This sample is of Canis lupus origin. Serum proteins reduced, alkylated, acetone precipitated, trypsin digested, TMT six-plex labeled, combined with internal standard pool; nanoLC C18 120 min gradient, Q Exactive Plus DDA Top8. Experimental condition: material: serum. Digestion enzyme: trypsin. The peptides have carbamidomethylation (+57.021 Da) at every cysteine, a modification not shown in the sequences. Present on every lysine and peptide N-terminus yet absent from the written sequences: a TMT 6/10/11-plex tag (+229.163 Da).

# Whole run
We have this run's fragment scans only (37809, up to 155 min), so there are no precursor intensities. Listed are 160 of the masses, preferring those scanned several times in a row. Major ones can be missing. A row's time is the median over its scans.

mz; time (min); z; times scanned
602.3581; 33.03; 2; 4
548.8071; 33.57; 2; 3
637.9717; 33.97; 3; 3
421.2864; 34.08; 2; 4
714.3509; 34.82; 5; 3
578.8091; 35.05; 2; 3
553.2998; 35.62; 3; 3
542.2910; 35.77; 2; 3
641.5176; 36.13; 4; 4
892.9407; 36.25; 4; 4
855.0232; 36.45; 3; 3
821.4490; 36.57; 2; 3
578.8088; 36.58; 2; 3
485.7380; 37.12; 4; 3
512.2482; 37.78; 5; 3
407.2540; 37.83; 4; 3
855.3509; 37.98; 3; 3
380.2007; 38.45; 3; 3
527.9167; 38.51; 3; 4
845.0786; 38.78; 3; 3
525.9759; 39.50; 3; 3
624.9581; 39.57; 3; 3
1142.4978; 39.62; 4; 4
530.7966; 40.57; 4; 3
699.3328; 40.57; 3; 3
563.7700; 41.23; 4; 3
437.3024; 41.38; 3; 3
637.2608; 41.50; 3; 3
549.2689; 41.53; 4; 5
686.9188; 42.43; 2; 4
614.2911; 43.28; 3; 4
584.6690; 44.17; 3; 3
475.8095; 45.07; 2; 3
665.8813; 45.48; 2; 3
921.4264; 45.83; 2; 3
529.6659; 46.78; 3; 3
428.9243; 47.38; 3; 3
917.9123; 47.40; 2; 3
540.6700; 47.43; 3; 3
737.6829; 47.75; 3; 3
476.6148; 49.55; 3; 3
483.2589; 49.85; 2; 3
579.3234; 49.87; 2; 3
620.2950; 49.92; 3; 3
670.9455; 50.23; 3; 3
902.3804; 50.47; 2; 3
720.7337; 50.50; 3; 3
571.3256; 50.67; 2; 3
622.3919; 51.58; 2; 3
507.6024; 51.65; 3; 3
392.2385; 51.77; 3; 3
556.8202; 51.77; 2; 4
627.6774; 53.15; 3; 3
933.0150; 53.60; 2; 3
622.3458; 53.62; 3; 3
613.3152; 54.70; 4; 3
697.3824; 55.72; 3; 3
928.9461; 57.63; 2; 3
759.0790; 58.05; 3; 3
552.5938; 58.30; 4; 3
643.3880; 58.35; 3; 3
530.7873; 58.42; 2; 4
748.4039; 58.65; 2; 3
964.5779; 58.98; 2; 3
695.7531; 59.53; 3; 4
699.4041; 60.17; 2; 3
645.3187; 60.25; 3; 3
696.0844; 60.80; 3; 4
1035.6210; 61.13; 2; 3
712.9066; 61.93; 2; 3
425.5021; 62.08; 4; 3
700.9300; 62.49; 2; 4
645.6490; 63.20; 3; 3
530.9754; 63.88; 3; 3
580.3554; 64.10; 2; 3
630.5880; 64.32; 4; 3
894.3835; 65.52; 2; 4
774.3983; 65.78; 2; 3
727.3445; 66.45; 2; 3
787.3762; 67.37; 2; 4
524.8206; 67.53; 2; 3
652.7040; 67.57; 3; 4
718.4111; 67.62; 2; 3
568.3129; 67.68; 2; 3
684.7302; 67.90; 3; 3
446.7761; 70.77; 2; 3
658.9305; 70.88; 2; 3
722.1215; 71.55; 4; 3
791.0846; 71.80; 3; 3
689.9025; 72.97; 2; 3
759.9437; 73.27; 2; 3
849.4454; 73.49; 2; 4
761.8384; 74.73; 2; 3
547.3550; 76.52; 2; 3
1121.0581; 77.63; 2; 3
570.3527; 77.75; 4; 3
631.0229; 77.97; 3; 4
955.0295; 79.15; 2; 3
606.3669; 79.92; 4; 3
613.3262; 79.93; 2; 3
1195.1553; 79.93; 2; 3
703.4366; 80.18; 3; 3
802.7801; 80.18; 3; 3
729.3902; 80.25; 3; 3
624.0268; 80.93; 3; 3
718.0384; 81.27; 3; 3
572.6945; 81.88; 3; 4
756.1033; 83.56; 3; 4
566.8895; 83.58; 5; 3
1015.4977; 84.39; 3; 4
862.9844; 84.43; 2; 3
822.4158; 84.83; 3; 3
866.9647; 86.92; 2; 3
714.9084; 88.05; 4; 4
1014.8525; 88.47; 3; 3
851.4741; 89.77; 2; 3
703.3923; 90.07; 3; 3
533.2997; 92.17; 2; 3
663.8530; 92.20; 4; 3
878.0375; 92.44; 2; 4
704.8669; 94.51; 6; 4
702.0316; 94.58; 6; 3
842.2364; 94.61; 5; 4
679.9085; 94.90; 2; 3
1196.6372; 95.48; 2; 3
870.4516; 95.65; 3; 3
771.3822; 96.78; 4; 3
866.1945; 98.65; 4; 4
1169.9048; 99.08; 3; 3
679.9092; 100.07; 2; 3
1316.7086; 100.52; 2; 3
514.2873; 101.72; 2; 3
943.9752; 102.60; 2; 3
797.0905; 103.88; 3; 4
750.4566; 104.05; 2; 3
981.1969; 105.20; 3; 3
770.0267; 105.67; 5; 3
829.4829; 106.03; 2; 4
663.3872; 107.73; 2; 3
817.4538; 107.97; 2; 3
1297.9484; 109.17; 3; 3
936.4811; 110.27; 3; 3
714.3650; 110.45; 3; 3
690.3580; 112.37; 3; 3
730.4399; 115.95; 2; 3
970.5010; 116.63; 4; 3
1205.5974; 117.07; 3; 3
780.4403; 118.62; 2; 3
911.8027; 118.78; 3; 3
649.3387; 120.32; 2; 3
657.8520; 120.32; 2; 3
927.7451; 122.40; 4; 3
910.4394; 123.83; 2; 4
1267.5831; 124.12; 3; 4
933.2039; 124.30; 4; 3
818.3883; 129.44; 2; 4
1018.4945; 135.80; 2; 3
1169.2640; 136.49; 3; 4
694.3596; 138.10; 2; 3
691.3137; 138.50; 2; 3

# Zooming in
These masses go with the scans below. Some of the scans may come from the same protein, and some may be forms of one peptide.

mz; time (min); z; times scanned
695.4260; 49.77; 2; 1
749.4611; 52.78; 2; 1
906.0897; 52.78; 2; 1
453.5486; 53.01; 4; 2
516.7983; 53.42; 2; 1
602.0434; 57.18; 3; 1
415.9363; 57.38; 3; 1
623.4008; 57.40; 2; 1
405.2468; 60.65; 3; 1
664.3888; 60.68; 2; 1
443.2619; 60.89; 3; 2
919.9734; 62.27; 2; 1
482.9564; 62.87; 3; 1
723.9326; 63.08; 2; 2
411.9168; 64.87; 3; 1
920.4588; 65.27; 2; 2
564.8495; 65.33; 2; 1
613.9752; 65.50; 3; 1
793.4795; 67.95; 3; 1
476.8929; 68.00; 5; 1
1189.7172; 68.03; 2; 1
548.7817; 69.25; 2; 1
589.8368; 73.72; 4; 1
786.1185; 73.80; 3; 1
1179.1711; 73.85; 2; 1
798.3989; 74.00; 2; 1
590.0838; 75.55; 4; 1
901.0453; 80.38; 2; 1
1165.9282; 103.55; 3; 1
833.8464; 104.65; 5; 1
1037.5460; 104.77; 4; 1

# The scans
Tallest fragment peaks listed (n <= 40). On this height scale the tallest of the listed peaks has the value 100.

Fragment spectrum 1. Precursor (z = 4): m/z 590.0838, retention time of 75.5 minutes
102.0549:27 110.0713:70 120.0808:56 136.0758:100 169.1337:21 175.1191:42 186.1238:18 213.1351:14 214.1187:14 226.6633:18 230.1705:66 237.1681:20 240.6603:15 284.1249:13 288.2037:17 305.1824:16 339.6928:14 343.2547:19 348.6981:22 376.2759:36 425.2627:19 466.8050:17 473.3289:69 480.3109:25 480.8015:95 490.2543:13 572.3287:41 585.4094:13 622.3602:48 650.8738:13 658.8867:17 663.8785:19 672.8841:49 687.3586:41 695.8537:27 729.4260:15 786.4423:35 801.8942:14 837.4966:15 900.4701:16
Peptide matches:
1. MELKPGETLNVN[Deamidated]FHLR	99%
Source protein: Complement C3 (C3, A0A8C0NYP3)
Peaks accounted for: 102.0549 is immonium E | 110.0713 is immonium H | 120.0808 is immonium F | 175.1191 is y(1)+ | 186.1238 is NV-CO internal | 213.1351 is y(3)++ | 214.1187 is NV internal | 230.1705 is tag ion | 284.1249 is PGE internal | 288.2037 is y(2)+ | 425.2627 is y(3)+ | 480.8015 is b(4)++ | 490.2543 is b(2)+ | 572.3287 is y(4)+ | 622.3602 is b(7)++ | 663.8785 is b(8)-H2O++ | 672.8841 is b(8)++ | 687.3586 is y(5)+ | 729.4260 is b(9)++ | 786.4423 is b(10)++ | 900.4701 is y(7)+

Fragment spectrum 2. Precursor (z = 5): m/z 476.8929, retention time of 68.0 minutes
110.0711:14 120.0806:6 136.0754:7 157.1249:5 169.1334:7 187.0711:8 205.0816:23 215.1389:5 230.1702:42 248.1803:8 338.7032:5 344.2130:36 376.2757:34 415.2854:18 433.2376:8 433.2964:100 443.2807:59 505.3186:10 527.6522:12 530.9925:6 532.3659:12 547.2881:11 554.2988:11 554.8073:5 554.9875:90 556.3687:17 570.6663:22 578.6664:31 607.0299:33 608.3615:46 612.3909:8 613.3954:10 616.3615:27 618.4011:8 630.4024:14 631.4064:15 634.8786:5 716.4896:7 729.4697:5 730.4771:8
Peptide matches:
1. NVLLEGVRPSRPDALVGK isolated at M+2	99%
Source protein: Complement C3 (C3, A0A8C0NYP3)
Peaks accounted for: 187.0711 is EG internal | 230.1702 is tag ion | 344.2130 is b(1)+ | 376.2757 is y(1)+ | 415.2854 is a(2)+ | 433.2964 is y(2)+ | 443.2807 is b(2)+ | 527.6522 is y(13)+++ | 532.3659 is y(3)+ | 554.9875 is b(13)+++ | 556.3687 is b(3)+ | 570.6663 is y(14)+++ | 578.6664 is b(14)+++ | 608.3615 is y(15)+++ | 616.3615 is b(15)+++ | 634.8786 is y(10)++ | 716.4896 is y(5)+

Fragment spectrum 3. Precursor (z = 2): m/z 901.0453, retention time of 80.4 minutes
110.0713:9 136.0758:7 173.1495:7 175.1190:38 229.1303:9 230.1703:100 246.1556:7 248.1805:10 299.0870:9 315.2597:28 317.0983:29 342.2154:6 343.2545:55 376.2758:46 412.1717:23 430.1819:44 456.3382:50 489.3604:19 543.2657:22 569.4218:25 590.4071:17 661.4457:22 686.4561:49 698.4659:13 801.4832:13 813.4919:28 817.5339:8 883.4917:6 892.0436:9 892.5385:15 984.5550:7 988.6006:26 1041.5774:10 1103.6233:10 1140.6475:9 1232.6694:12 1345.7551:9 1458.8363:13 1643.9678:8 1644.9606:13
Peptide matches:
1. ILIEDGNGVATLK	99%
Source protein: Complement C3 (C3, A0A8C0NYP3)
Peaks accounted for: 230.1703 is tag ion | 315.2597 is a(1)+ | 343.2545 is b(1)+ | 376.2758 is y(1)+ | 456.3382 is b(2)+ | 489.3604 is y(2)+ | 569.4218 is b(3)+ | 590.4071 is y(3)+ | 661.4457 is y(4)+ | 698.4659 is b(4)+ | 813.4919 is b(5)+ | 817.5339 is y(6)+ | 892.0436 is parent-H2O++ | 892.5385 is parent-NH3++ | 984.5550 is b(7)+ | 988.6006 is y(8)+ | 1041.5774 is b(8)+ | 1103.6233 is y(9)+ | 1140.6475 is b(9)+ | 1232.6694 is y(10)+ | 1345.7551 is y(11)+ | 1458.8363 is y(12)+

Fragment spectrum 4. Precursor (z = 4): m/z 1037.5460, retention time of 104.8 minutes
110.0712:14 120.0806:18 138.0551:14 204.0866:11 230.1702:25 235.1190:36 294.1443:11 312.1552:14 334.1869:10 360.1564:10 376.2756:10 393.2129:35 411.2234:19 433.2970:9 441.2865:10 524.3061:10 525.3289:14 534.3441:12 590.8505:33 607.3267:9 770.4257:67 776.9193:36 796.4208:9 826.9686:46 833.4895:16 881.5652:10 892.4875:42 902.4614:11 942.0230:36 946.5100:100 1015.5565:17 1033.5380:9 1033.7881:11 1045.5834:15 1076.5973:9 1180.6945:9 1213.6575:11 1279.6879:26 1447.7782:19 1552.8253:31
Peptide matches:
1. FFKPAMPFDLMVFVTNPDGSPAPHVPVGIQNYR	90%
Source protein: Complement C3 (C3, A0A8C0NYP3)
Peaks accounted for: 110.0712 is immonium H | 120.0806 is immonium F | 230.1702 is tag ion | 235.1190 is PH internal | 334.1869 is PHV internal | 360.1564 is PFD internal | 441.2865 is b(3)++ | 524.3061 is b(2)+ | 525.3289 is b(5)++ | 590.8505 is b(6)++ | 770.4257 is b(9)++ | 796.4208 is y(15)++ | 826.9686 is b(10)++ | 881.5652 is b(3)+ | 892.4875 is b(11)++ | 902.4614 is y(17)++ | 942.0230 is b(12)++ | 946.5100 is y(8)+ | 1015.5565 is b(13)++ | 1045.5834 is y(9)+ | 1180.6945 is b(6)+ | 1279.6879 is y(11)+ | 1447.7782 is y(13)+

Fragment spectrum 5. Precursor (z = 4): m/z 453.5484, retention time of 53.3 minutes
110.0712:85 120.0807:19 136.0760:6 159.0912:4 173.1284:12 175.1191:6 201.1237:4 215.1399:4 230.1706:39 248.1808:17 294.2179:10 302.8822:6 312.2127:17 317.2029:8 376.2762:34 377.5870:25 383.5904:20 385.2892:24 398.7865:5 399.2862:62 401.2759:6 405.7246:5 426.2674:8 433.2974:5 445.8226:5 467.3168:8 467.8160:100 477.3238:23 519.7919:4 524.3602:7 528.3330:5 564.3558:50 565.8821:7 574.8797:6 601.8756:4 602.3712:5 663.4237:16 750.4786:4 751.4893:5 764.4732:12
Peptide matches:
1. KPLHITVSTK	99%
Source protein: Complement C3 (C3, A0A8C0NYP3)
Peaks accounted for: 110.0712 is immonium H | 173.1284 is TV-CO internal | 201.1237 is TV internal | 215.1399 is IT internal | 230.1706 is tag ion | 294.2179 is b(1)++ | 312.2127 is b(4)+++ | 376.2762 is y(1)+ | 383.5904 is b(6)+++ | 399.2862 is b(3)++ | 467.8160 is b(4)++ | 477.3238 is y(2)+ | 524.3602 is b(5)++ | 564.3558 is y(3)+ | 565.8821 is b(6)-H2O++ | 574.8797 is b(6)++ | 663.4237 is y(4)+ | 764.4732 is y(5)+

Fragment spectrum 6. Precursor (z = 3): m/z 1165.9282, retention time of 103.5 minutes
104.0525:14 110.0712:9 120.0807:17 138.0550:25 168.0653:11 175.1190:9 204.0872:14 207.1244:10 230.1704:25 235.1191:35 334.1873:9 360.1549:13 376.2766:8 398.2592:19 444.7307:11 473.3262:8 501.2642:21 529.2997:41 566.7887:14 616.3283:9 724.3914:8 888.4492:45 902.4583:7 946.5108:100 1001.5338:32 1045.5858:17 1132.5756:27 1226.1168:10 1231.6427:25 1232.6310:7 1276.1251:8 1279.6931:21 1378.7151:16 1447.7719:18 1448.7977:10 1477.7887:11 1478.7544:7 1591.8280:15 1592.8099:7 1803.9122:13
Compared with scan 4, this peptide measures about 651.39 Da lighter. The peaks in common include scan 4's y(8)+, y(9)+, y(11)+, y(13)+ and y(17)++. Moved by the same mass: that scan's b(6)+ to 529.2997 (b(3)+ here).
Peptide matches:
1. PAMPFDLMVFVTNPDGSPAPHVPVGIQNYR	99%
Source protein: Complement C3 (C3, A0A8C0NYP3)
Peaks accounted for: 104.0525 is immonium M | 110.0712 is immonium H | 120.0807 is immonium F | 175.1190 is y(1)+ | 207.1244 is PH-CO internal | 230.1704 is tag ion | 235.1191 is PH internal | 334.1873 is PHV internal | 360.1549 is PFD internal | 398.2592 is b(2)+ | 529.2997 is b(3)+ | 724.3914 is y(13)++ | 888.4492 is b(6)+ | 902.4583 is y(17)++ | 946.5108 is y(8)+ | 1001.5338 is b(7)+ | 1045.5858 is y(9)+ | 1132.5756 is b(8)+ | 1226.1168 is b(21)++ | 1231.6427 is b(9)+ | 1279.6931 is y(11)+ | 1378.7151 is b(10)+ | 1447.7719 is y(13)+ | 1477.7887 is b(11)+ | 1591.8280 is y(15)+ | 1803.9122 is y(17)+

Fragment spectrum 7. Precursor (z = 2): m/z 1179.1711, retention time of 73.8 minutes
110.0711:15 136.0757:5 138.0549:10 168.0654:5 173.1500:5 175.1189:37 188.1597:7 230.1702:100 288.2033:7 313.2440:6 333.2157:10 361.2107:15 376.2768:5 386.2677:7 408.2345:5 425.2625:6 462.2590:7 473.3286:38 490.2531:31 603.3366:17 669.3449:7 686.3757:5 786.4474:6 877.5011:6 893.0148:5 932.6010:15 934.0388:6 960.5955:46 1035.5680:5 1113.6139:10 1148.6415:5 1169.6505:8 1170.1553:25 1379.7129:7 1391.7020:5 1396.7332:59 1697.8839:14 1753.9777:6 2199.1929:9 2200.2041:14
Peptide matches:
1. MELKPGETLNVNFHLR isolated at M+1	99%
Source protein: Complement C3 (C3, A0A8C0NYP3)
Peaks accounted for: 110.0711 is immonium H | 175.1189 is y(1)+ | 230.1702 is tag ion | 288.2033 is y(2)+ | 333.2157 is a(1)+ | 361.2107 is b(1)+ | 408.2345 is y(3)-NH3+ | 425.2625 is y(3)+ | 462.2590 is a(2)+ | 490.2531 is b(2)+ | 603.3366 is b(3)+ | 669.3449 is y(5)-NH3+ | 686.3757 is y(5)+ | 786.4474 is b(10)++ | 877.5011 is y(13)++ | 932.6010 is a(4)+ | 934.0388 is y(14)++ | 960.5955 is b(4)+ | 1113.6139 is y(9)+ | 1169.6505 is parent-H2O++ | 1170.1553 is parent-NH3++ | 1379.7129 is y(12)-NH3+ | 1396.7332 is y(12)+ | 1753.9777 is y(13)+

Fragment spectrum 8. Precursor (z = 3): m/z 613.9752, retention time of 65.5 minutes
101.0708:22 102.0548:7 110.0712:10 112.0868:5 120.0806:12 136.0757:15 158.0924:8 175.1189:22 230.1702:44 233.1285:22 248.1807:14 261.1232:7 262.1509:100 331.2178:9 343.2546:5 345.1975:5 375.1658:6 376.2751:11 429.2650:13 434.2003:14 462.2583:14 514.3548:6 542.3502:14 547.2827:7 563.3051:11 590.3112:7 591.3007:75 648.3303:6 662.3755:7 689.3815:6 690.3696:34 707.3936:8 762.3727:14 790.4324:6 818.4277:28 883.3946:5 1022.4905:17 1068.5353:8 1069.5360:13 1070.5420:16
Peptide matches:
1. TMEVQPYNTIGN[Deamidated]SR	99%
Source protein: Complement C3 (C3, A0A8C0NYP3)
Peaks accounted for: 101.0708 is immonium Q | 102.0548 is immonium E | 112.0868 is immonium R-NH3 | 136.0757 is immonium Y | 158.0924 is y(1)-NH3+ | 175.1189 is y(1)+ | 230.1702 is tag ion | 233.1285 is PY-CO internal | 261.1232 is PY internal | 262.1509 is y(2)+ | 331.2178 is b(1)+ | 375.1658 is PYN internal | 434.2003 is y(4)+ | 462.2583 is b(2)+ | 547.2827 is y(5)+ | 563.3051 is a(3)+ | 591.3007 is b(3)+ | 648.3303 is y(6)+ | 662.3755 is a(4)+ | 690.3696 is b(4)+ | 762.3727 is y(7)+ | 790.4324 is a(5)+ | 818.4277 is b(5)+ | 1022.4905 is y(9)+

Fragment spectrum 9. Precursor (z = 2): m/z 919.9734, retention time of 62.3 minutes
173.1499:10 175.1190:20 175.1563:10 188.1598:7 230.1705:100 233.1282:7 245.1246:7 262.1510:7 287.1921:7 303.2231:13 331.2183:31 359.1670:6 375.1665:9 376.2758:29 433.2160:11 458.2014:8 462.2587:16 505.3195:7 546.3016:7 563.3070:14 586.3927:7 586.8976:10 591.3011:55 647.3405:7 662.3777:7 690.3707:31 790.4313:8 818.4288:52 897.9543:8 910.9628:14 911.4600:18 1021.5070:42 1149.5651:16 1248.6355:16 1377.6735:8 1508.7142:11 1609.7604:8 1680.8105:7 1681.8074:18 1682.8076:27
Relative to scan 8, the neutral mass is about 0.97 Da lighter. Shared peaks include that scan's b(1)+, b(2)+, b(3)+, b(4)+, b(5)+, y(1)+ and y(2)+. Shifted by that mass: scan 8's y(5)+ to 546.3016, y(9)+ to 1021.5070.
Peptide matches:
1. TMEVQPYNTIGNSR	90%
Source protein: Complement C3 (C3, A0A8C0NYP3)
Peaks accounted for: 175.1190 is y(1)+ | 230.1705 is tag ion | 245.1246 is y(2)-NH3+ | 262.1510 is y(2)+ | 303.2231 is a(1)+ | 331.2183 is b(1)+ | 359.1670 is y(3)-NH3+ | 375.1665 is PYN internal | 433.2160 is y(4)+ | 462.2587 is b(2)+ | 546.3016 is y(5)+ | 563.3070 is a(3)+ | 591.3011 is b(3)+ | 662.3777 is a(4)+ | 690.3707 is b(4)+ | 790.4313 is a(5)+ | 818.4288 is b(5)+ | 910.9628 is parent-H2O++ | 911.4600 is parent-NH3++ | 1021.5070 is y(9)+ | 1149.5651 is y(10)+ | 1248.6355 is y(11)+ | 1377.6735 is y(12)+ | 1508.7142 is y(13)+

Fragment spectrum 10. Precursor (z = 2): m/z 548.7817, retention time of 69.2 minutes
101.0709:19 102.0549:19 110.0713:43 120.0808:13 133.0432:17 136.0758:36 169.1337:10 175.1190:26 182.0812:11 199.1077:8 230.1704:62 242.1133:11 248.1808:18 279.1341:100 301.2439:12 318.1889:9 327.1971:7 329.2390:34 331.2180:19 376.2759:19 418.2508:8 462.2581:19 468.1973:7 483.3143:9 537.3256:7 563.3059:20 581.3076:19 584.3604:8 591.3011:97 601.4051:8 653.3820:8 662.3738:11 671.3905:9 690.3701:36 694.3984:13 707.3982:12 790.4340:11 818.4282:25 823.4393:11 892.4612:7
Relative to scan 9, the neutral mass is about 742.38 Da lighter. The peaks in common include that scan's b(1)+, b(2)+, b(3)+, b(4)+ and b(5)+.
Peptide matches:
1. TMEVQPY	98%
Source protein: Complement C3 (C3, A0A8C0NYP3)
Peaks accounted for: 101.0709 is immonium Q | 102.0549 is immonium E | 136.0758 is immonium Y | 182.0812 is y(1)+ | 230.1704 is tag ion | 279.1341 is y(2)+ | 331.2180 is b(1)+ | 462.2581 is b(2)+ | 563.3059 is a(3)+ | 591.3011 is b(3)+ | 662.3738 is a(4)+ | 690.3701 is b(4)+ | 790.4340 is a(5)+ | 818.4282 is b(5)+

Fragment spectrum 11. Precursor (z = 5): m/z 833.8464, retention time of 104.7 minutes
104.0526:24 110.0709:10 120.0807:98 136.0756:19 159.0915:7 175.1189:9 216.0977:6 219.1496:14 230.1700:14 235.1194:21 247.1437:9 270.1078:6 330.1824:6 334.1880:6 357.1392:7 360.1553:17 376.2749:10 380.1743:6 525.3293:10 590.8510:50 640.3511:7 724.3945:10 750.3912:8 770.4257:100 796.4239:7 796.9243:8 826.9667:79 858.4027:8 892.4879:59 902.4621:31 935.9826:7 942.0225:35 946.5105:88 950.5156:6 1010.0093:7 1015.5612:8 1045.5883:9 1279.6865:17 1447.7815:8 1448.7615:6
Peptide matches:
1. FFKPAMPFDLMVFVTNP[Oxidation]DGSPAPHVPVGIQNYR isolated at M+2	65%
2. FFKPAMPFDLM[Oxidation]VFVTNPDGSPAPHVPVGIQNYR isolated at M+2	25%
Source protein: Complement C3 (C3, A0A8C0NYP3)
Peaks accounted for (top candidate): 104.0526 is immonium M | 110.0709 is immonium H | 120.0807 is immonium F | 136.0756 is immonium Y | 175.1189 is y(1)+ | 216.0977 is TN internal | 219.1496 is VF-CO internal | 230.1700 is tag ion | 235.1194 is PH internal | 247.1437 is VF internal | 334.1880 is PHV internal | 357.1392 is DGSP internal | 360.1553 is PFD internal | 525.3293 is b(5)++ | 590.8510 is b(6)++ | 640.3511 is y(11)++ | 724.3945 is y(13)++ | 750.3912 is y(6)+ | 770.4257 is b(9)++ | 796.4239 is y(15)++ | 796.9243 is y(15)++ isotope | 826.9667 is b(10)++ | 892.4879 is b(11)++ | 942.0225 is b(12)++ | 946.5105 is y(8)+ | 1015.5612 is b(13)++ | 1045.5883 is y(9)+ | 1279.6865 is y(11)+ | 1447.7815 is y(13)+

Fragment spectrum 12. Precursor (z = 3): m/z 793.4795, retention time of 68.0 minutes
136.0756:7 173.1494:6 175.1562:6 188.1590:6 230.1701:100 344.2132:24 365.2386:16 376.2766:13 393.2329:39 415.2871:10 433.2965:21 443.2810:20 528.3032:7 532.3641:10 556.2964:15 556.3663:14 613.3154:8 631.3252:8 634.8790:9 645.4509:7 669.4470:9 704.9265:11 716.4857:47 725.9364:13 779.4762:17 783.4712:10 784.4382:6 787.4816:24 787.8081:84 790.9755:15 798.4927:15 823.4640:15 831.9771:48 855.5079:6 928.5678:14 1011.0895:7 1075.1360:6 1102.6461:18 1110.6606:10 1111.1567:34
Peptide matches:
1. NVLLEGVRPSRPDALVGK	99%
Source protein: Complement C3 (C3, A0A8C0NYP3)
Peaks accounted for: 230.1701 is tag ion | 344.2132 is b(1)+ | 376.2766 is y(1)+ | 415.2871 is a(2)+ | 433.2965 is y(2)+ | 443.2810 is b(2)+ | 532.3641 is y(3)+ | 556.3663 is b(3)+ | 634.8790 is y(10)++ | 645.4509 is y(4)+ | 669.4470 is b(4)+ | 716.4857 is y(5)+ | 725.9364 is b(11)++ | 787.4816 is parent-H2O+++ | 787.8081 is parent-NH3+++ | 790.9755 is y(13)++ | 798.4927 is b(5)+ | 823.4640 is b(13)-NH3++ | 831.9771 is b(13)++ | 855.5079 is b(6)+ | 928.5678 is y(7)+

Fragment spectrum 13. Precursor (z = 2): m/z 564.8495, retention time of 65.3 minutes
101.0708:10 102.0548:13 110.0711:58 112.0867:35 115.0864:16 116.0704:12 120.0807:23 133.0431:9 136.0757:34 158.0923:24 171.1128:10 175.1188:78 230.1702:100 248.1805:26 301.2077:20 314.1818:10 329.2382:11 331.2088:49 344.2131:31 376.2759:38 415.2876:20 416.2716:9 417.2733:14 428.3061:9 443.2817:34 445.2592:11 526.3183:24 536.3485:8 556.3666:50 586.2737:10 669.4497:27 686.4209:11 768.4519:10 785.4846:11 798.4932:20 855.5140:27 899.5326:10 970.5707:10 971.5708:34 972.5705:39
Relative to scan 12, this peptide measures about 1249.73 Da lighter. The peaks in common include that scan's b(1)+, b(2)+, b(3)+, b(4)+, b(5)+ and b(6)+.
Peptide matches:
1. NVLLEGVR	99%
Source protein: Complement C3 (C3, A0A8C0NYP3)
Peaks accounted for: 102.0548 is immonium E | 112.0867 is immonium R-NH3 | 158.0923 is y(1)-NH3+ | 175.1188 is y(1)+ | 230.1702 is tag ion | 314.1818 is y(3)-NH3+ | 331.2088 is y(3)+ | 344.2131 is b(1)+ | 415.2876 is a(2)+ | 443.2817 is b(2)+ | 556.3666 is b(3)+ | 669.4497 is b(4)+ | 686.4209 is y(6)+ | 785.4846 is y(7)+ | 798.4932 is b(5)+ | 855.5140 is b(6)+

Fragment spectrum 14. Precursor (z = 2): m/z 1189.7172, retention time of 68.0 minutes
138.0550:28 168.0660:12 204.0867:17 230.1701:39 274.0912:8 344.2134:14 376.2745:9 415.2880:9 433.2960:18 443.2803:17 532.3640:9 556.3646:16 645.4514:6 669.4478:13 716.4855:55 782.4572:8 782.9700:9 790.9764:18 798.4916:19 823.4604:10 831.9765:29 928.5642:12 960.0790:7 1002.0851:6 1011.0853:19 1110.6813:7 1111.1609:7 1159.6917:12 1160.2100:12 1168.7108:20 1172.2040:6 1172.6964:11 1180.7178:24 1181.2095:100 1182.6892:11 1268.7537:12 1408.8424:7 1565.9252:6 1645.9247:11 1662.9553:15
Same neutral mass as scan 12, at another charge and at about the same time. Recurring here: that scan's b(13)++, y(1)+, y(2)+, y(3)+, y(4)+, y(5)+, y(7)+ and y(13)++.
Peptide matches:
1. NVLLEGVRPSRPDALVGK	99%
Source protein: Complement C3 (C3, A0A8C0NYP3)
Peaks accounted for: 230.1701 is tag ion | 344.2134 is b(1)+ | 376.2745 is y(1)+ | 415.2880 is a(2)+ | 433.2960 is y(2)+ | 443.2803 is b(2)+ | 532.3640 is y(3)+ | 556.3646 is b(3)+ | 645.4514 is y(4)+ | 669.4478 is b(4)+ | 716.4855 is y(5)+ | 782.4572 is y(13)-NH3++ | 790.9764 is y(13)++ | 798.4916 is b(5)+ | 823.4604 is b(13)-NH3++ | 831.9765 is b(13)++ | 928.5642 is y(7)+ | 1002.0851 is b(17)++ | 1110.6813 is b(8)+ | 1180.7178 is parent-H2O++ | 1181.2095 is parent-NH3++ | 1268.7537 is y(10)+ | 1645.9247 is b(13)-NH3+ | 1662.9553 is b(13)+

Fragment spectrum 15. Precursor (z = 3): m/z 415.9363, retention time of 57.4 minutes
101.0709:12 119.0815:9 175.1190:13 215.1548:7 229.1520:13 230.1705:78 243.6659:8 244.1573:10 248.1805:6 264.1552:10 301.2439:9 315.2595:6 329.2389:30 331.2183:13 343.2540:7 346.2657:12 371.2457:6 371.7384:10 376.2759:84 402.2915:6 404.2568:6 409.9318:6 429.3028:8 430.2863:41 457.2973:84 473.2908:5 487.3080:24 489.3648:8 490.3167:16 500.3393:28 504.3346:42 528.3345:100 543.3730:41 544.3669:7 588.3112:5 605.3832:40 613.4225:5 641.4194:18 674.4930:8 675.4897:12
Peptide matches:
1. VQALTQK	99%
Source protein: Complement C3 (C3, A0A8C0NYP3)
Peaks accounted for: 101.0709 is immonium Q | 230.1705 is tag ion | 244.1573 is y(2)-NH3++ | 301.2439 is a(1)+ | 329.2389 is b(1)+ | 376.2759 is y(1)+ | 409.9318 is parent-H2O+++ | 429.3028 is a(2)+ | 457.2973 is b(2)+ | 487.3080 is y(2)-NH3+ | 500.3393 is a(3)+ | 504.3346 is y(2)+ | 528.3345 is b(3)+ | 605.3832 is y(3)+ | 613.4225 is a(4)+ | 641.4194 is b(4)+

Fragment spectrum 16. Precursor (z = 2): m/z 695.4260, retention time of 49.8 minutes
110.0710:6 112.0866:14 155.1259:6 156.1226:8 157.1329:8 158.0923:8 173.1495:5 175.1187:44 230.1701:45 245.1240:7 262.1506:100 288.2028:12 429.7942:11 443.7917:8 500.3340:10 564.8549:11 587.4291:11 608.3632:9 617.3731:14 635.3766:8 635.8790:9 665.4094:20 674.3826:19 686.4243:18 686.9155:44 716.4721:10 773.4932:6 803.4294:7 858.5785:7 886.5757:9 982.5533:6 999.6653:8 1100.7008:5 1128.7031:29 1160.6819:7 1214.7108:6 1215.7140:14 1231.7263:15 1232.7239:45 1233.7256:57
Peptide matches:
1. KEGILESR	99%
Source protein: Complement C3 (C3, A0A8C0NYP3)
Peaks accounted for: 112.0866 is immonium R-NH3 | 158.0923 is y(1)-NH3+ | 175.1187 is y(1)+ | 230.1701 is tag ion | 245.1240 is y(2)-NH3+ | 262.1506 is y(2)+ | 443.7917 is b(4)++ | 500.3340 is b(5)++ | 564.8549 is b(6)++ | 587.4291 is b(1)+ | 674.3826 is y(6)+ | 686.4243 is parent-H2O++ | 686.9155 is parent-NH3++ | 716.4721 is b(2)+ | 773.4932 is b(3)+ | 803.4294 is y(7)+ | 858.5785 is a(4)+ | 886.5757 is b(4)+ | 999.6653 is b(5)+ | 1100.7008 is a(6)+ | 1128.7031 is b(6)+

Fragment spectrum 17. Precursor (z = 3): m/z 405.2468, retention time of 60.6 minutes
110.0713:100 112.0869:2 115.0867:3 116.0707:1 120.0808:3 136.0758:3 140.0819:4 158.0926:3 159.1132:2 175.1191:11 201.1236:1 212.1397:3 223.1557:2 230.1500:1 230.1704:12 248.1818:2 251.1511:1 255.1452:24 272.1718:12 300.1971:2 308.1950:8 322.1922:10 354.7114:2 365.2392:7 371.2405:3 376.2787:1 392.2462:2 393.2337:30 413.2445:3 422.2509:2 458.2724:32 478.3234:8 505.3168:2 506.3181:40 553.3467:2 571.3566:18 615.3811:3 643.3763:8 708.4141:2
Peptide matches:
1. YLHLSVPR	99%
Source protein: Complement C3 (C3, A0A8C0NYP3)
Peaks accounted for: 110.0713 is immonium H | 112.0869 is immonium R-NH3 | 136.0758 is immonium Y | 158.0926 is y(1)-NH3+ | 175.1191 is y(1)+ | 201.1236 is LS internal | 223.1557 is LH-CO internal | 230.1704 is tag ion | 251.1511 is LH internal | 255.1452 is y(2)-NH3+ | 272.1718 is y(2)+ | 322.1922 is b(3)++ | 354.7114 is y(6)++ | 365.2392 is a(1)+ | 371.2405 is y(3)+ | 393.2337 is b(1)+ | 413.2445 is b(5)-H2O++ | 422.2509 is b(5)++ | 458.2724 is y(4)+ | 478.3234 is a(2)+ | 506.3181 is b(2)+ | 553.3467 is y(5)-H2O+ | 571.3566 is y(5)+ | 615.3811 is a(3)+ | 643.3763 is b(3)+ | 708.4141 is y(6)+

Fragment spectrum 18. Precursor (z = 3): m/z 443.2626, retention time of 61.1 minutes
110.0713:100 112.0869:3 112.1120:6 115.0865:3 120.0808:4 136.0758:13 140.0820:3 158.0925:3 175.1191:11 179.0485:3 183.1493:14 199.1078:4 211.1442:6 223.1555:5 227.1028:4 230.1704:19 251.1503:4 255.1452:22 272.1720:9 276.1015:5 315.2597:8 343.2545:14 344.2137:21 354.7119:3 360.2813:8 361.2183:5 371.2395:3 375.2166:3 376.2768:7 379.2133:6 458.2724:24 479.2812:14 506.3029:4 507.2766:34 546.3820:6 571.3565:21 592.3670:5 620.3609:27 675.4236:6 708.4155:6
Against scan 17, the neutral mass is about 114.05 Da heavier. Recurring here: scan 17's y(1)+, y(2)+, y(3)+, y(4)+, y(5)+, y(6)+ and y(6)++. Moved by the same mass, divided by the ion's charge: scan 17's b(1)+ to 507.2766 (b(2)+ here), b(2)+ to 620.3609 (b(3)+ here), b(3)++ to 379.2133 (b(4)++ here).
Peptide matches:
1. NYLHLSVPR	99%
Source protein: Complement C3 (C3, A0A8C0NYP3)
Peaks accounted for: 110.0713 is immonium H | 112.0869 is immonium R-NH3 | 136.0758 is immonium Y | 158.0925 is y(1)-NH3+ | 175.1191 is y(1)+ | 223.1555 is LH-CO internal | 230.1704 is tag ion | 251.1503 is LH internal | 255.1452 is y(2)-NH3+ | 272.1720 is y(2)+ | 344.2137 is b(1)+ | 354.7119 is y(6)++ | 371.2395 is y(3)+ | 379.2133 is b(4)++ | 458.2724 is y(4)+ | 479.2812 is a(2)+ | 507.2766 is b(2)+ | 571.3565 is y(5)+ | 592.3670 is a(3)+ | 620.3609 is b(3)+ | 708.4155 is y(6)+

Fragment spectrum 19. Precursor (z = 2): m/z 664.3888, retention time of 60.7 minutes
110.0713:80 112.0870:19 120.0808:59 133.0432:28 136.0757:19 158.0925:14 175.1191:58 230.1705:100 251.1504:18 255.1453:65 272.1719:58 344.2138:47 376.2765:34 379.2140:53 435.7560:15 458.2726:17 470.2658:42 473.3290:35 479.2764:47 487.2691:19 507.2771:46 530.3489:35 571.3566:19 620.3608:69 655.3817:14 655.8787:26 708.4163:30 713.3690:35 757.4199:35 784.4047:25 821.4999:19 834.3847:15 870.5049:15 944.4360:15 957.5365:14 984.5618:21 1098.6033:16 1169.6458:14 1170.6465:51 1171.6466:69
Same neutral mass as scan 18, at another charge and at about the same time. Recurring here: that scan's b(2)+, b(3)+, b(4)++, y(1)+, y(2)+, y(4)+, y(5)+ and y(6)+.
Peptide matches:
1. NYLHLSVPR	99%
Source protein: Complement C3 (C3, A0A8C0NYP3)
Peaks accounted for: 110.0713 is immonium H | 112.0870 is immonium R-NH3 | 136.0757 is immonium Y | 158.0925 is y(1)-NH3+ | 175.1191 is y(1)+ | 230.1705 is tag ion | 251.1504 is LH internal | 255.1453 is y(2)-NH3+ | 272.1719 is y(2)+ | 344.2138 is b(1)+ | 379.2140 is b(4)++ | 435.7560 is b(5)++ | 458.2726 is y(4)+ | 470.2658 is b(6)-H2O++ | 479.2764 is b(6)++ | 507.2771 is b(2)+ | 571.3566 is y(5)+ | 620.3608 is b(3)+ | 655.3817 is parent-H2O++ | 655.8787 is parent-NH3++ | 708.4163 is y(6)+ | 757.4199 is b(4)+ | 821.4999 is y(7)+ | 870.5049 is b(5)+ | 957.5365 is b(6)+ | 984.5618 is y(8)+

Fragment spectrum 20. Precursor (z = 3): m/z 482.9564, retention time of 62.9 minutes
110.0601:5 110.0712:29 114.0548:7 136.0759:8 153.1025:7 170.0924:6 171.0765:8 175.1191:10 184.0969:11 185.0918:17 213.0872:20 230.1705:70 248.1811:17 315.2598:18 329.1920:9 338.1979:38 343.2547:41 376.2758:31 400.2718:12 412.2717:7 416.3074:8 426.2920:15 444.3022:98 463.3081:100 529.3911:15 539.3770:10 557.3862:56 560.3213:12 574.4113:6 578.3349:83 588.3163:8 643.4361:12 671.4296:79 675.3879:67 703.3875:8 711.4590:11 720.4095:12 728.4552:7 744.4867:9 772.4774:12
Peptide matches:
1. LTINTPDSK	99%
Source protein: Complement C3 (C3, A0A8C0NYP3)
Peaks accounted for: 185.0918 is PD-CO internal | 213.0872 is PD internal | 230.1705 is tag ion | 315.2598 is a(1)+ | 329.1920 is y(4)-H2O++ | 338.1979 is y(4)++ | 343.2547 is b(1)+ | 376.2758 is y(1)+ | 416.3074 is a(2)+ | 426.2920 is b(2)-H2O+ | 444.3022 is b(2)+ | 463.3081 is y(2)+ | 529.3911 is a(3)+ | 539.3770 is b(3)-H2O+ | 557.3862 is b(3)+ | 560.3213 is y(3)-H2O+ | 578.3349 is y(3)+ | 643.4361 is a(4)+ | 671.4296 is b(4)+ | 675.3879 is y(4)+ | 744.4867 is a(5)+ | 772.4774 is b(5)+

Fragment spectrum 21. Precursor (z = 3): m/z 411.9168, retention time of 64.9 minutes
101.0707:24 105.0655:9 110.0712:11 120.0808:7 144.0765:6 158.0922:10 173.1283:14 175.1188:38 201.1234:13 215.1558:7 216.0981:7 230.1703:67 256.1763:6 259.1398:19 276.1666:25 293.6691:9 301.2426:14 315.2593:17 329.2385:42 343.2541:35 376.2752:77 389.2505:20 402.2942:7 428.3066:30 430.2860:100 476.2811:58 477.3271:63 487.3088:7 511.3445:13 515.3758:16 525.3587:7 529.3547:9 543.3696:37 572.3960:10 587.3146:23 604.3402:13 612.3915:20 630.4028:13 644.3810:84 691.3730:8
Peptide matches:
1. ISLSQSLTR	99%
Source protein: Complement C3 (C3, A0A8C0NYP3)
Peaks accounted for: 101.0707 is immonium Q | 158.0922 is y(1)-NH3+ | 173.1283 is SL-CO internal | 175.1188 is y(1)+ | 201.1234 is SL internal | 216.0981 is SQ internal | 230.1703 is tag ion | 259.1398 is y(2)-NH3+ | 276.1666 is y(2)+ | 293.6691 is y(5)-H2O++ | 315.2593 is a(1)+ | 343.2541 is b(1)+ | 389.2505 is y(3)+ | 402.2942 is a(2)+ | 430.2860 is b(2)+ | 476.2811 is y(4)+ | 515.3758 is a(3)+ | 525.3587 is b(3)-H2O+ | 543.3696 is b(3)+ | 587.3146 is y(5)-NH3+ | 604.3402 is y(5)+ | 612.3915 is b(4)-H2O+ | 630.4028 is b(4)+ | 691.3730 is y(6)+

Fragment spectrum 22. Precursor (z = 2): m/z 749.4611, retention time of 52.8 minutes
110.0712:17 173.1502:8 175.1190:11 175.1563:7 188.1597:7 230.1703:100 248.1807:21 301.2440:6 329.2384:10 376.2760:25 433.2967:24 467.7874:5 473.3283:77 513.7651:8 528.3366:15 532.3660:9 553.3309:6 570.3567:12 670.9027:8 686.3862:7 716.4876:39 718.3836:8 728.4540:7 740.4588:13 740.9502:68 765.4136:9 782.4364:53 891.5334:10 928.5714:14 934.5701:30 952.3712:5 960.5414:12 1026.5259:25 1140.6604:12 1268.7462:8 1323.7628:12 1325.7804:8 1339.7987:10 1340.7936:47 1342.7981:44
Against scan 12, this peptide measures about 880.51 Da lighter. Recurring here: that scan's y(1)+, y(2)+, y(3)+, y(5)+ and y(7)+.
Peptide matches:
1. PSRPDALVGK	99%
Source protein: Complement C3 (C3, A0A8C0NYP3)
Peaks accounted for: 230.1703 is tag ion | 376.2760 is y(1)+ | 433.2967 is y(2)+ | 532.3660 is y(3)+ | 553.3309 is b(3)-NH3+ | 570.3567 is b(3)+ | 716.4876 is y(5)+ | 740.4588 is parent-H2O++ | 740.9502 is parent-NH3++ | 765.4136 is b(5)-NH3+ | 782.4364 is b(5)+ | 928.5714 is y(7)+

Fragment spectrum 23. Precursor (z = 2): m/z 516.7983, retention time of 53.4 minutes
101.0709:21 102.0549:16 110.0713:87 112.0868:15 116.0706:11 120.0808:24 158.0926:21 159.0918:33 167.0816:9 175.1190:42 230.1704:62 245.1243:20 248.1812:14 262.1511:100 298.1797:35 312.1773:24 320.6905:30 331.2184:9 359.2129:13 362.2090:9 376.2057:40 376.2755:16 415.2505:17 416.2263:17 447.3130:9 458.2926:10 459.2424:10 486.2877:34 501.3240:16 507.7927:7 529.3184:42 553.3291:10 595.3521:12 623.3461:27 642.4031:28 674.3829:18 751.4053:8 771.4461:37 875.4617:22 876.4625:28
Compared with scan 16, this peptide measures about 357.26 Da lighter. Recurring here: scan 16's y(1)+, y(2)+ and y(6)+. Moved by the same mass: that scan's b(2)+ to 359.2129 (b(1)+ here), b(4)+ to 529.3184 (b(3)+ here), b(5)+ to 642.4031 (b(4)+ here), b(6)+ to 771.4461 (b(5)+ here).
Peptide matches:
1. EGILESR	90%
Source protein: Complement C3 (C3, A0A8C0NYP3)
Peaks accounted for: 102.0549 is immonium E | 112.0868 is immonium R-NH3 | 158.0926 is y(1)-NH3+ | 175.1190 is y(1)+ | 230.1704 is tag ion | 245.1243 is y(2)-NH3+ | 262.1511 is y(2)+ | 331.2184 is a(1)+ | 359.2129 is b(1)+ | 501.3240 is a(3)+ | 507.7927 is parent-H2O++ | 529.3184 is b(3)+ | 642.4031 is b(4)+ | 674.3829 is y(6)+ | 771.4461 is b(5)+

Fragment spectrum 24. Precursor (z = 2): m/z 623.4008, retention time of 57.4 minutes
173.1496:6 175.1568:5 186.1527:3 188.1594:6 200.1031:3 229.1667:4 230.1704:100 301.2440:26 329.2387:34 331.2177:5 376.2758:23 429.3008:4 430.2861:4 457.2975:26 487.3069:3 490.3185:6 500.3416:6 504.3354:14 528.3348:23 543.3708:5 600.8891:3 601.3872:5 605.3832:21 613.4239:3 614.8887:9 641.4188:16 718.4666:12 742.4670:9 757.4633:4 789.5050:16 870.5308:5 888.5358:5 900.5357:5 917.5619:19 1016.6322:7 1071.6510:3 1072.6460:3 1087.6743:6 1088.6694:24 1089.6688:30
Same neutral mass as scan 15, at another charge and at about the same time. Recurring here: scan 15's b(1)+, b(2)+, b(3)+, b(4)+, y(1)+, y(2)+ and y(3)+.
Peptide matches:
1. VQALTQK	99%
Source protein: Complement C3 (C3, A0A8C0NYP3)
Peaks accounted for: 200.1031 is QA internal | 230.1704 is tag ion | 301.2440 is a(1)+ | 329.2387 is b(1)+ | 376.2758 is y(1)+ | 429.3008 is a(2)+ | 457.2975 is b(2)+ | 487.3069 is y(2)-NH3+ | 500.3416 is a(3)+ | 504.3354 is y(2)+ | 528.3348 is b(3)+ | 605.3832 is y(3)+ | 613.4239 is a(4)+ | 614.8887 is parent-NH3++ | 641.4188 is b(4)+ | 718.4666 is y(4)+ | 742.4670 is b(5)+ | 789.5050 is y(5)+ | 870.5308 is b(6)+ | 900.5357 is y(6)-NH3+ | 917.5619 is y(6)+

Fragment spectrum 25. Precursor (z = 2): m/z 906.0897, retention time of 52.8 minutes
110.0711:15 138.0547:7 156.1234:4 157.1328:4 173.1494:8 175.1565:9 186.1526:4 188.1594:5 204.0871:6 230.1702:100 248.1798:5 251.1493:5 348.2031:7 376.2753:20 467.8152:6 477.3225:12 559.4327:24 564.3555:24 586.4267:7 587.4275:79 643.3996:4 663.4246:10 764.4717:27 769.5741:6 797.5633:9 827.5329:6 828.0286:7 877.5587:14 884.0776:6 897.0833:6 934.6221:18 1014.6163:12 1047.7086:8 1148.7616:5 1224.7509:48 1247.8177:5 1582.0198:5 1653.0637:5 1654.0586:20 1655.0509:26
The same neutral mass as scan 5, at another charge. Recurring here: that scan's y(1)+, y(2)+, y(3)+, y(4)+ and y(5)+.
Peptide matches:
1. KPLHITVSTK	99%
Source protein: Complement C3 (C3, A0A8C0NYP3)
Peaks accounted for: 110.0711 is immonium H | 230.1702 is tag ion | 251.1493 is LH internal | 348.2031 is PLH internal | 376.2753 is y(1)+ | 477.3225 is y(2)+ | 559.4327 is a(1)+ | 564.3555 is y(3)+ | 587.4275 is b(1)+ | 663.4246 is y(4)+ | 764.4717 is y(5)+ | 769.5741 is a(3)+ | 797.5633 is b(3)+ | 877.5587 is y(6)+ | 897.0833 is parent-H2O++ | 934.6221 is b(4)+ | 1014.6163 is y(7)+ | 1047.7086 is b(5)+ | 1148.7616 is b(6)+ | 1224.7509 is y(9)+ | 1247.8177 is b(7)+

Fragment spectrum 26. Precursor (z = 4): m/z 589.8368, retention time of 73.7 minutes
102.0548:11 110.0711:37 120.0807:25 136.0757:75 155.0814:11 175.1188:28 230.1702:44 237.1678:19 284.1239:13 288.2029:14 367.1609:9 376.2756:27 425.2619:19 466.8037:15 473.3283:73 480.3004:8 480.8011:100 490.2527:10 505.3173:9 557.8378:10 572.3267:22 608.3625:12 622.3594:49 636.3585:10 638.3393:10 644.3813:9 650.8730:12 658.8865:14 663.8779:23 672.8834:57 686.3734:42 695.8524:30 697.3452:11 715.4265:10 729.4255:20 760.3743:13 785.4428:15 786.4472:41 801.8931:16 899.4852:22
Against scan 1, this peptide measures about 0.99 Da lighter. The peaks in common include scan 1's b(7)++, b(8)++, b(9)++, b(10)++, y(1)+, y(2)+, y(3)+ and y(4)+. Shifted by that mass: scan 1's y(5)+ to 686.3734, y(7)+ to 899.4852.
Peptide matches:
1. MELKPGETLNVNFHLR	99%
Source protein: Complement C3 (C3, A0A8C0NYP3)
Peaks accounted for: 102.0548 is immonium E | 110.0711 is immonium H | 120.0807 is immonium F | 155.0814 is PG internal | 175.1188 is y(1)+ | 230.1702 is tag ion | 284.1239 is PGE internal | 288.2029 is y(2)+ | 425.2619 is y(3)+ | 480.8011 is b(4)++ | 490.2527 is b(2)+ | 557.8378 is b(6)++ | 572.3267 is y(4)+ | 622.3594 is b(7)++ | 663.8779 is b(8)-H2O++ | 672.8834 is b(8)++ | 686.3734 is y(5)+ | 729.4255 is b(9)++ | 785.4428 is y(6)+ | 786.4472 is b(10)++ | 899.4852 is y(7)+

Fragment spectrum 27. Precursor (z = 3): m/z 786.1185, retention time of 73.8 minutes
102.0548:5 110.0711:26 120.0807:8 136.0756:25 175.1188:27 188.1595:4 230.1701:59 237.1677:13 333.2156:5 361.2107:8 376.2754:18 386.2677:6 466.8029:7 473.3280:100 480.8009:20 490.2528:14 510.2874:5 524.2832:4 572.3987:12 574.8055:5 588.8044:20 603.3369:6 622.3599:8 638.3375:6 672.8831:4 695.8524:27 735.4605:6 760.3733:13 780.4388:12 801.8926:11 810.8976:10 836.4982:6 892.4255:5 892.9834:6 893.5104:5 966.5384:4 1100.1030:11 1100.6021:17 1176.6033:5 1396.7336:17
Same neutral mass as scan 26, at another charge and at about the same time. Recurring here: that scan's b(2)+, b(4)++, b(7)++, b(8)++ and y(1)+.
Peptide matches:
1. MELKPGETLNVNFHLR	90%
Source protein: Complement C3 (C3, A0A8C0NYP3)
Peaks accounted for: 102.0548 is immonium E | 110.0711 is immonium H | 120.0807 is immonium F | 175.1188 is y(1)+ | 230.1701 is tag ion | 333.2156 is a(1)+ | 361.2107 is b(1)+ | 480.8009 is b(4)++ | 490.2528 is b(2)+ | 603.3369 is b(3)+ | 622.3599 is b(7)++ | 672.8831 is b(8)++ | 780.4388 is parent-NH3+++ | 966.5384 is b(13)++ | 1396.7336 is y(12)+

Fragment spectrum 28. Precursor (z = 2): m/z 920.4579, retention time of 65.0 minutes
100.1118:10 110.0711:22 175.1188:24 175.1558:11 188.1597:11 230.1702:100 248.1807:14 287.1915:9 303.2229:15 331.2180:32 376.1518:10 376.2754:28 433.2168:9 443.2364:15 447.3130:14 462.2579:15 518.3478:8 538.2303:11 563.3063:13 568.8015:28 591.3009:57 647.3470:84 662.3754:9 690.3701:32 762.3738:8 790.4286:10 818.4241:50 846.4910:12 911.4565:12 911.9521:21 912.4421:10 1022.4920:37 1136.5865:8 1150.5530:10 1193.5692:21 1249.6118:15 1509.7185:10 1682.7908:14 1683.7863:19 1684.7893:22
The same neutral mass as scan 8, in a different charge state and at about the same time. A modification may sit on another residue here, which would move the fragments between the two sites. Recurring here: scan 8's b(1)+, b(2)+, b(3)+, b(4)+, b(5)+, y(1)+, y(7)+ and y(9)+.
Peptide matches:
1. TMEVQPYN[Deamidated]TIGNSR	99%
Source protein: Complement C3 (C3, A0A8C0NYP3)
Peaks accounted for: 175.1188 is y(1)+ | 230.1702 is tag ion | 303.2229 is a(1)+ | 331.2180 is b(1)+ | 376.1518 is PYN[Deamidated] internal | 433.2168 is y(4)+ | 462.2579 is b(2)+ | 563.3063 is a(3)+ | 591.3009 is b(3)+ | 647.3470 is y(6)+ | 662.3754 is a(4)+ | 690.3701 is b(4)+ | 762.3738 is y(7)+ | 790.4286 is a(5)+ | 818.4241 is b(5)+ | 911.4565 is parent-H2O++ | 911.9521 is parent-NH3++ | 1022.4920 is y(9)+ | 1150.5530 is y(10)+ | 1193.5692 is b(8)+ | 1249.6118 is y(11)+

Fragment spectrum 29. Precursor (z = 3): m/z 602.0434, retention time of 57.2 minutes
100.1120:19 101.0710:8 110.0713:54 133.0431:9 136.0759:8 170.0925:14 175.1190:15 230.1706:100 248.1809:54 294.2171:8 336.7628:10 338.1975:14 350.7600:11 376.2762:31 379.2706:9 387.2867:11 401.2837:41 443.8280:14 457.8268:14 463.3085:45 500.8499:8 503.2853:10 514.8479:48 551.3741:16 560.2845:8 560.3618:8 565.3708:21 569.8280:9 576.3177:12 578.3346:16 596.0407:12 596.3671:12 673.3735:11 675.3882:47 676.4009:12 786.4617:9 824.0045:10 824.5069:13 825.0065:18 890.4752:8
Compared with scan 20, the neutral mass is about 357.26 Da heavier. Shared peaks include scan 20's y(1)+, y(2)+, y(3)+, y(4)+ and y(4)++.
Peptide matches:
1. KLTINTPDSK	99%
Source protein: Complement C3 (C3, A0A8C0NYP3)
Peaks accounted for: 230.1706 is tag ion | 294.2171 is b(1)++ | 338.1975 is y(4)++ | 350.7600 is b(2)++ | 376.2762 is y(1)+ | 401.2837 is b(3)++ | 457.8268 is b(4)++ | 463.3085 is y(2)+ | 514.8479 is b(5)++ | 565.3708 is b(6)++ | 578.3346 is y(3)+ | 596.0407 is parent-H2O+++ | 596.3671 is parent-NH3+++ | 675.3882 is y(4)+ | 890.4752 is y(6)+

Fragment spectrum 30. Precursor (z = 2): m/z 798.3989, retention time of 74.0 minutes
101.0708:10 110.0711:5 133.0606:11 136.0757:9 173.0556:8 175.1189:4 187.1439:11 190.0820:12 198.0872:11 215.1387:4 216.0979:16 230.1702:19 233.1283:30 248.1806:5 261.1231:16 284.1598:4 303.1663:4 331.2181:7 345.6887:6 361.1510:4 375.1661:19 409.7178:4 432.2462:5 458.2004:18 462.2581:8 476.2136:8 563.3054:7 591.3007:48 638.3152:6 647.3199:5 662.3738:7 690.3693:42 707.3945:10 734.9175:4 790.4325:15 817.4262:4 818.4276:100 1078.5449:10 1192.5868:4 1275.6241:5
Compared with scan 9, the neutral mass is about 243.15 Da lighter. Shared peaks include scan 9's b(1)+, b(2)+, b(3)+, b(4)+ and b(5)+.
Peptide matches:
1. TMEVQPYNTIGN	99%
Source protein: Complement C3 (C3, A0A8C0NYP3)
Peaks accounted for: 101.0708 is immonium Q | 133.0606 is y(1)+ | 136.0757 is immonium Y | 173.0556 is y(2)-NH3+ | 187.1439 is TI-CO internal | 190.0820 is y(2)+ | 198.0872 is NT-H2O internal | 215.1387 is TI internal | 216.0979 is NT internal | 230.1702 is tag ion | 233.1283 is PY-CO internal | 261.1231 is PY internal | 303.1663 is y(3)+ | 331.2181 is b(1)+ | 375.1661 is PYN internal | 462.2581 is b(2)+ | 476.2136 is PYNT internal | 563.3054 is a(3)+ | 591.3007 is b(3)+ | 662.3738 is a(4)+ | 690.3693 is b(4)+ | 790.4325 is a(5)+ | 818.4276 is b(5)+ | 1078.5449 is b(7)+ | 1192.5868 is b(8)+ | 1275.6241 is b(9)-H2O+

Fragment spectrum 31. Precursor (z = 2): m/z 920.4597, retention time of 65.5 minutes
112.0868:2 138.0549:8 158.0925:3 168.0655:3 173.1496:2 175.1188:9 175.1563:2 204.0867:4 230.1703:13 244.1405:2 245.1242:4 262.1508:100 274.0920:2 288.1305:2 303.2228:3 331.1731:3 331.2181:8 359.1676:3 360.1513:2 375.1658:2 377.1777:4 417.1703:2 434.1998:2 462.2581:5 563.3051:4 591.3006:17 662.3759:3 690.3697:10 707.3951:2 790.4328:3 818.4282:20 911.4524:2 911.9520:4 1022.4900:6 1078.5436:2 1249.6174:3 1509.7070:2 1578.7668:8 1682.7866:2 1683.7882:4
The same neutral mass as scan 8, at another charge and at about the same time. Recurring here: that scan's b(2)+, b(3)+, b(4)+, b(5)+, y(1)+, y(2)+, y(4)+ and y(9)+.
Peptide matches:
1. TMEVQPYNTIGN[Deamidated]SR	99%
Source protein: Complement C3 (C3, A0A8C0NYP3)
Peaks accounted for: 112.0868 is immonium R-NH3 | 158.0925 is y(1)-NH3+ | 175.1188 is y(1)+ | 230.1703 is tag ion | 244.1405 is y(2)-H2O+ | 245.1242 is y(2)-NH3+ | 262.1508 is y(2)+ | 303.2228 is a(1)+ | 331.2181 is b(1)+ | 359.1676 is y(3)-H2O+ | 360.1513 is y(3)-NH3+ | 375.1658 is PYN internal | 377.1777 is y(3)+ | 417.1703 is y(4)-NH3+ | 434.1998 is y(4)+ | 462.2581 is b(2)+ | 563.3051 is a(3)+ | 591.3006 is b(3)+ | 662.3759 is a(4)+ | 690.3697 is b(4)+ | 790.4328 is a(5)+ | 818.4282 is b(5)+ | 911.4524 is parent-H2O++ | 911.9520 is parent-NH3++ | 1022.4900 is y(9)+ | 1078.5436 is b(7)+ | 1249.6174 is y(11)+ | 1509.7070 is y(13)+ | 1578.7668 is b(12)+

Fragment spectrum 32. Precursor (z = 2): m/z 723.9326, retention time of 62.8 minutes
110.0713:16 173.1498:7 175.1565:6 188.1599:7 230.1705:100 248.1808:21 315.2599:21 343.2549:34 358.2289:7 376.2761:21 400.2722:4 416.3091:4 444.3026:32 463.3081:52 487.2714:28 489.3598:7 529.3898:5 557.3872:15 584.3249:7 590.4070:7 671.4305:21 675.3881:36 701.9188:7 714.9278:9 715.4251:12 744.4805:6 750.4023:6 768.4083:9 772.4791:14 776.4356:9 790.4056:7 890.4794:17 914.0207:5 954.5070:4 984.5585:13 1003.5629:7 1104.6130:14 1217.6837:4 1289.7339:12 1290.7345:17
The same neutral mass as scan 20, in a different charge state and at about the same time. Recurring here: that scan's b(1)+, b(2)+, b(3)+, b(4)+, b(5)+, y(1)+, y(2)+ and y(4)+.
Peptide matches:
1. LTINTPDSK	99%
Source protein: Complement C3 (C3, A0A8C0NYP3)
Peaks accounted for: 230.1705 is tag ion | 315.2599 is a(1)+ | 343.2549 is b(1)+ | 376.2761 is y(1)+ | 416.3091 is a(2)+ | 444.3026 is b(2)+ | 463.3081 is y(2)+ | 529.3898 is a(3)+ | 557.3872 is b(3)+ | 671.4305 is b(4)+ | 675.3881 is y(4)+ | 714.9278 is parent-H2O++ | 715.4251 is parent-NH3++ | 744.4805 is a(5)+ | 772.4791 is b(5)+ | 776.4356 is y(5)+ | 890.4794 is y(6)+ | 984.5585 is b(7)+ | 1003.5629 is y(7)+ | 1104.6130 is y(8)+

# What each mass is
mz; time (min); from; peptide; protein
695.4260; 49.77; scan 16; KEGILESR; Complement C3 (A0A8C0NYP3)
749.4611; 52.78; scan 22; PSRPDALVGK; Complement C3 (A0A8C0NYP3)
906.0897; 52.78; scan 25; KPLHITVSTK; Complement C3 (A0A8C0NYP3)
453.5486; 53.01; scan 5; KPLHITVSTK; Complement C3 (A0A8C0NYP3)
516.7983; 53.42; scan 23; EGILESR; Complement C3 (A0A8C0NYP3)
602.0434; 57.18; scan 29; KLTINTPDSK; Complement C3 (A0A8C0NYP3)
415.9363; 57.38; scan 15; VQALTQK; Complement C3 (A0A8C0NYP3)
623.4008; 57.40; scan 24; VQALTQK; Complement C3 (A0A8C0NYP3)
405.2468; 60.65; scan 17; YLHLSVPR; Complement C3 (A0A8C0NYP3)
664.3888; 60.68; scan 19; NYLHLSVPR; Complement C3 (A0A8C0NYP3)
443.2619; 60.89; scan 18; NYLHLSVPR; Complement C3 (A0A8C0NYP3)
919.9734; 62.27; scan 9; TMEVQPYNTIGNSR; Complement C3 (A0A8C0NYP3)
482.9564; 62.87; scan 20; LTINTPDSK; Complement C3 (A0A8C0NYP3)
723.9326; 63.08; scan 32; LTINTPDSK; Complement C3 (A0A8C0NYP3)
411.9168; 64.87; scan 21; ISLSQSLTR; Complement C3 (A0A8C0NYP3)
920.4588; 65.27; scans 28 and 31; TMEVQPYNTIGN[Deamidated]SR; Complement C3 (A0A8C0NYP3)
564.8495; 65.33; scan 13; NVLLEGVR; Complement C3 (A0A8C0NYP3)
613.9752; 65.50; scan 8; TMEVQPYNTIGN[Deamidated]SR; Complement C3 (A0A8C0NYP3)
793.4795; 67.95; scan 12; NVLLEGVRPSRPDALVGK; Complement C3 (A0A8C0NYP3)
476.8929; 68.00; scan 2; NVLLEGVRPSRPDALVGK isolated at M+2; Complement C3 (A0A8C0NYP3)
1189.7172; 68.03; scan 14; NVLLEGVRPSRPDALVGK; Complement C3 (A0A8C0NYP3)
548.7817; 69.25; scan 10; TMEVQPY; Complement C3 (A0A8C0NYP3)
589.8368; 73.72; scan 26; MELKPGETLNVNFHLR; Complement C3 (A0A8C0NYP3)
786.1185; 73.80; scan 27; MELKPGETLNVNFHLR; Complement C3 (A0A8C0NYP3)
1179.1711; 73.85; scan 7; MELKPGETLNVNFHLR isolated at M+1; Complement C3 (A0A8C0NYP3)
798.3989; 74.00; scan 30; TMEVQPYNTIGN; Complement C3 (A0A8C0NYP3)
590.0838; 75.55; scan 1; MELKPGETLNVN[Deamidated]FHLR; Complement C3 (A0A8C0NYP3)
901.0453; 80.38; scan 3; ILIEDGNGVATLK; Complement C3 (A0A8C0NYP3)
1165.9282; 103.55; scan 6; PAMPFDLMVFVTNPDGSPAPHVPVGIQNYR; Complement C3 (A0A8C0NYP3)
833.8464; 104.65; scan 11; FFKPAMPFDLMVFVTNP[Oxidation]DGSPAPHVPVGIQNYR isolated at M+2 (site uncertain); Complement C3 (A0A8C0NYP3)
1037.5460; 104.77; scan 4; FFKPAMPFDLMVFVTNPDGSPAPHVPVGIQNYR; Complement C3 (A0A8C0NYP3)

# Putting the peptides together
- Scans 1, 2, 3, 4, 5, 6, 7, 8, 9, 10, 11, 12, 13, 14, 15, 16, 17, 18, 19, 20, 21, 22, 23, 24, 25, 26, 27, 28, 29, 30, 31 and 32: 19 peptides of Complement C3 (C3, A0A8C0NYP3). These scans cover residues 331-352, 354-371, 412-451, 456-483 and 488-526 of its 1713 residues.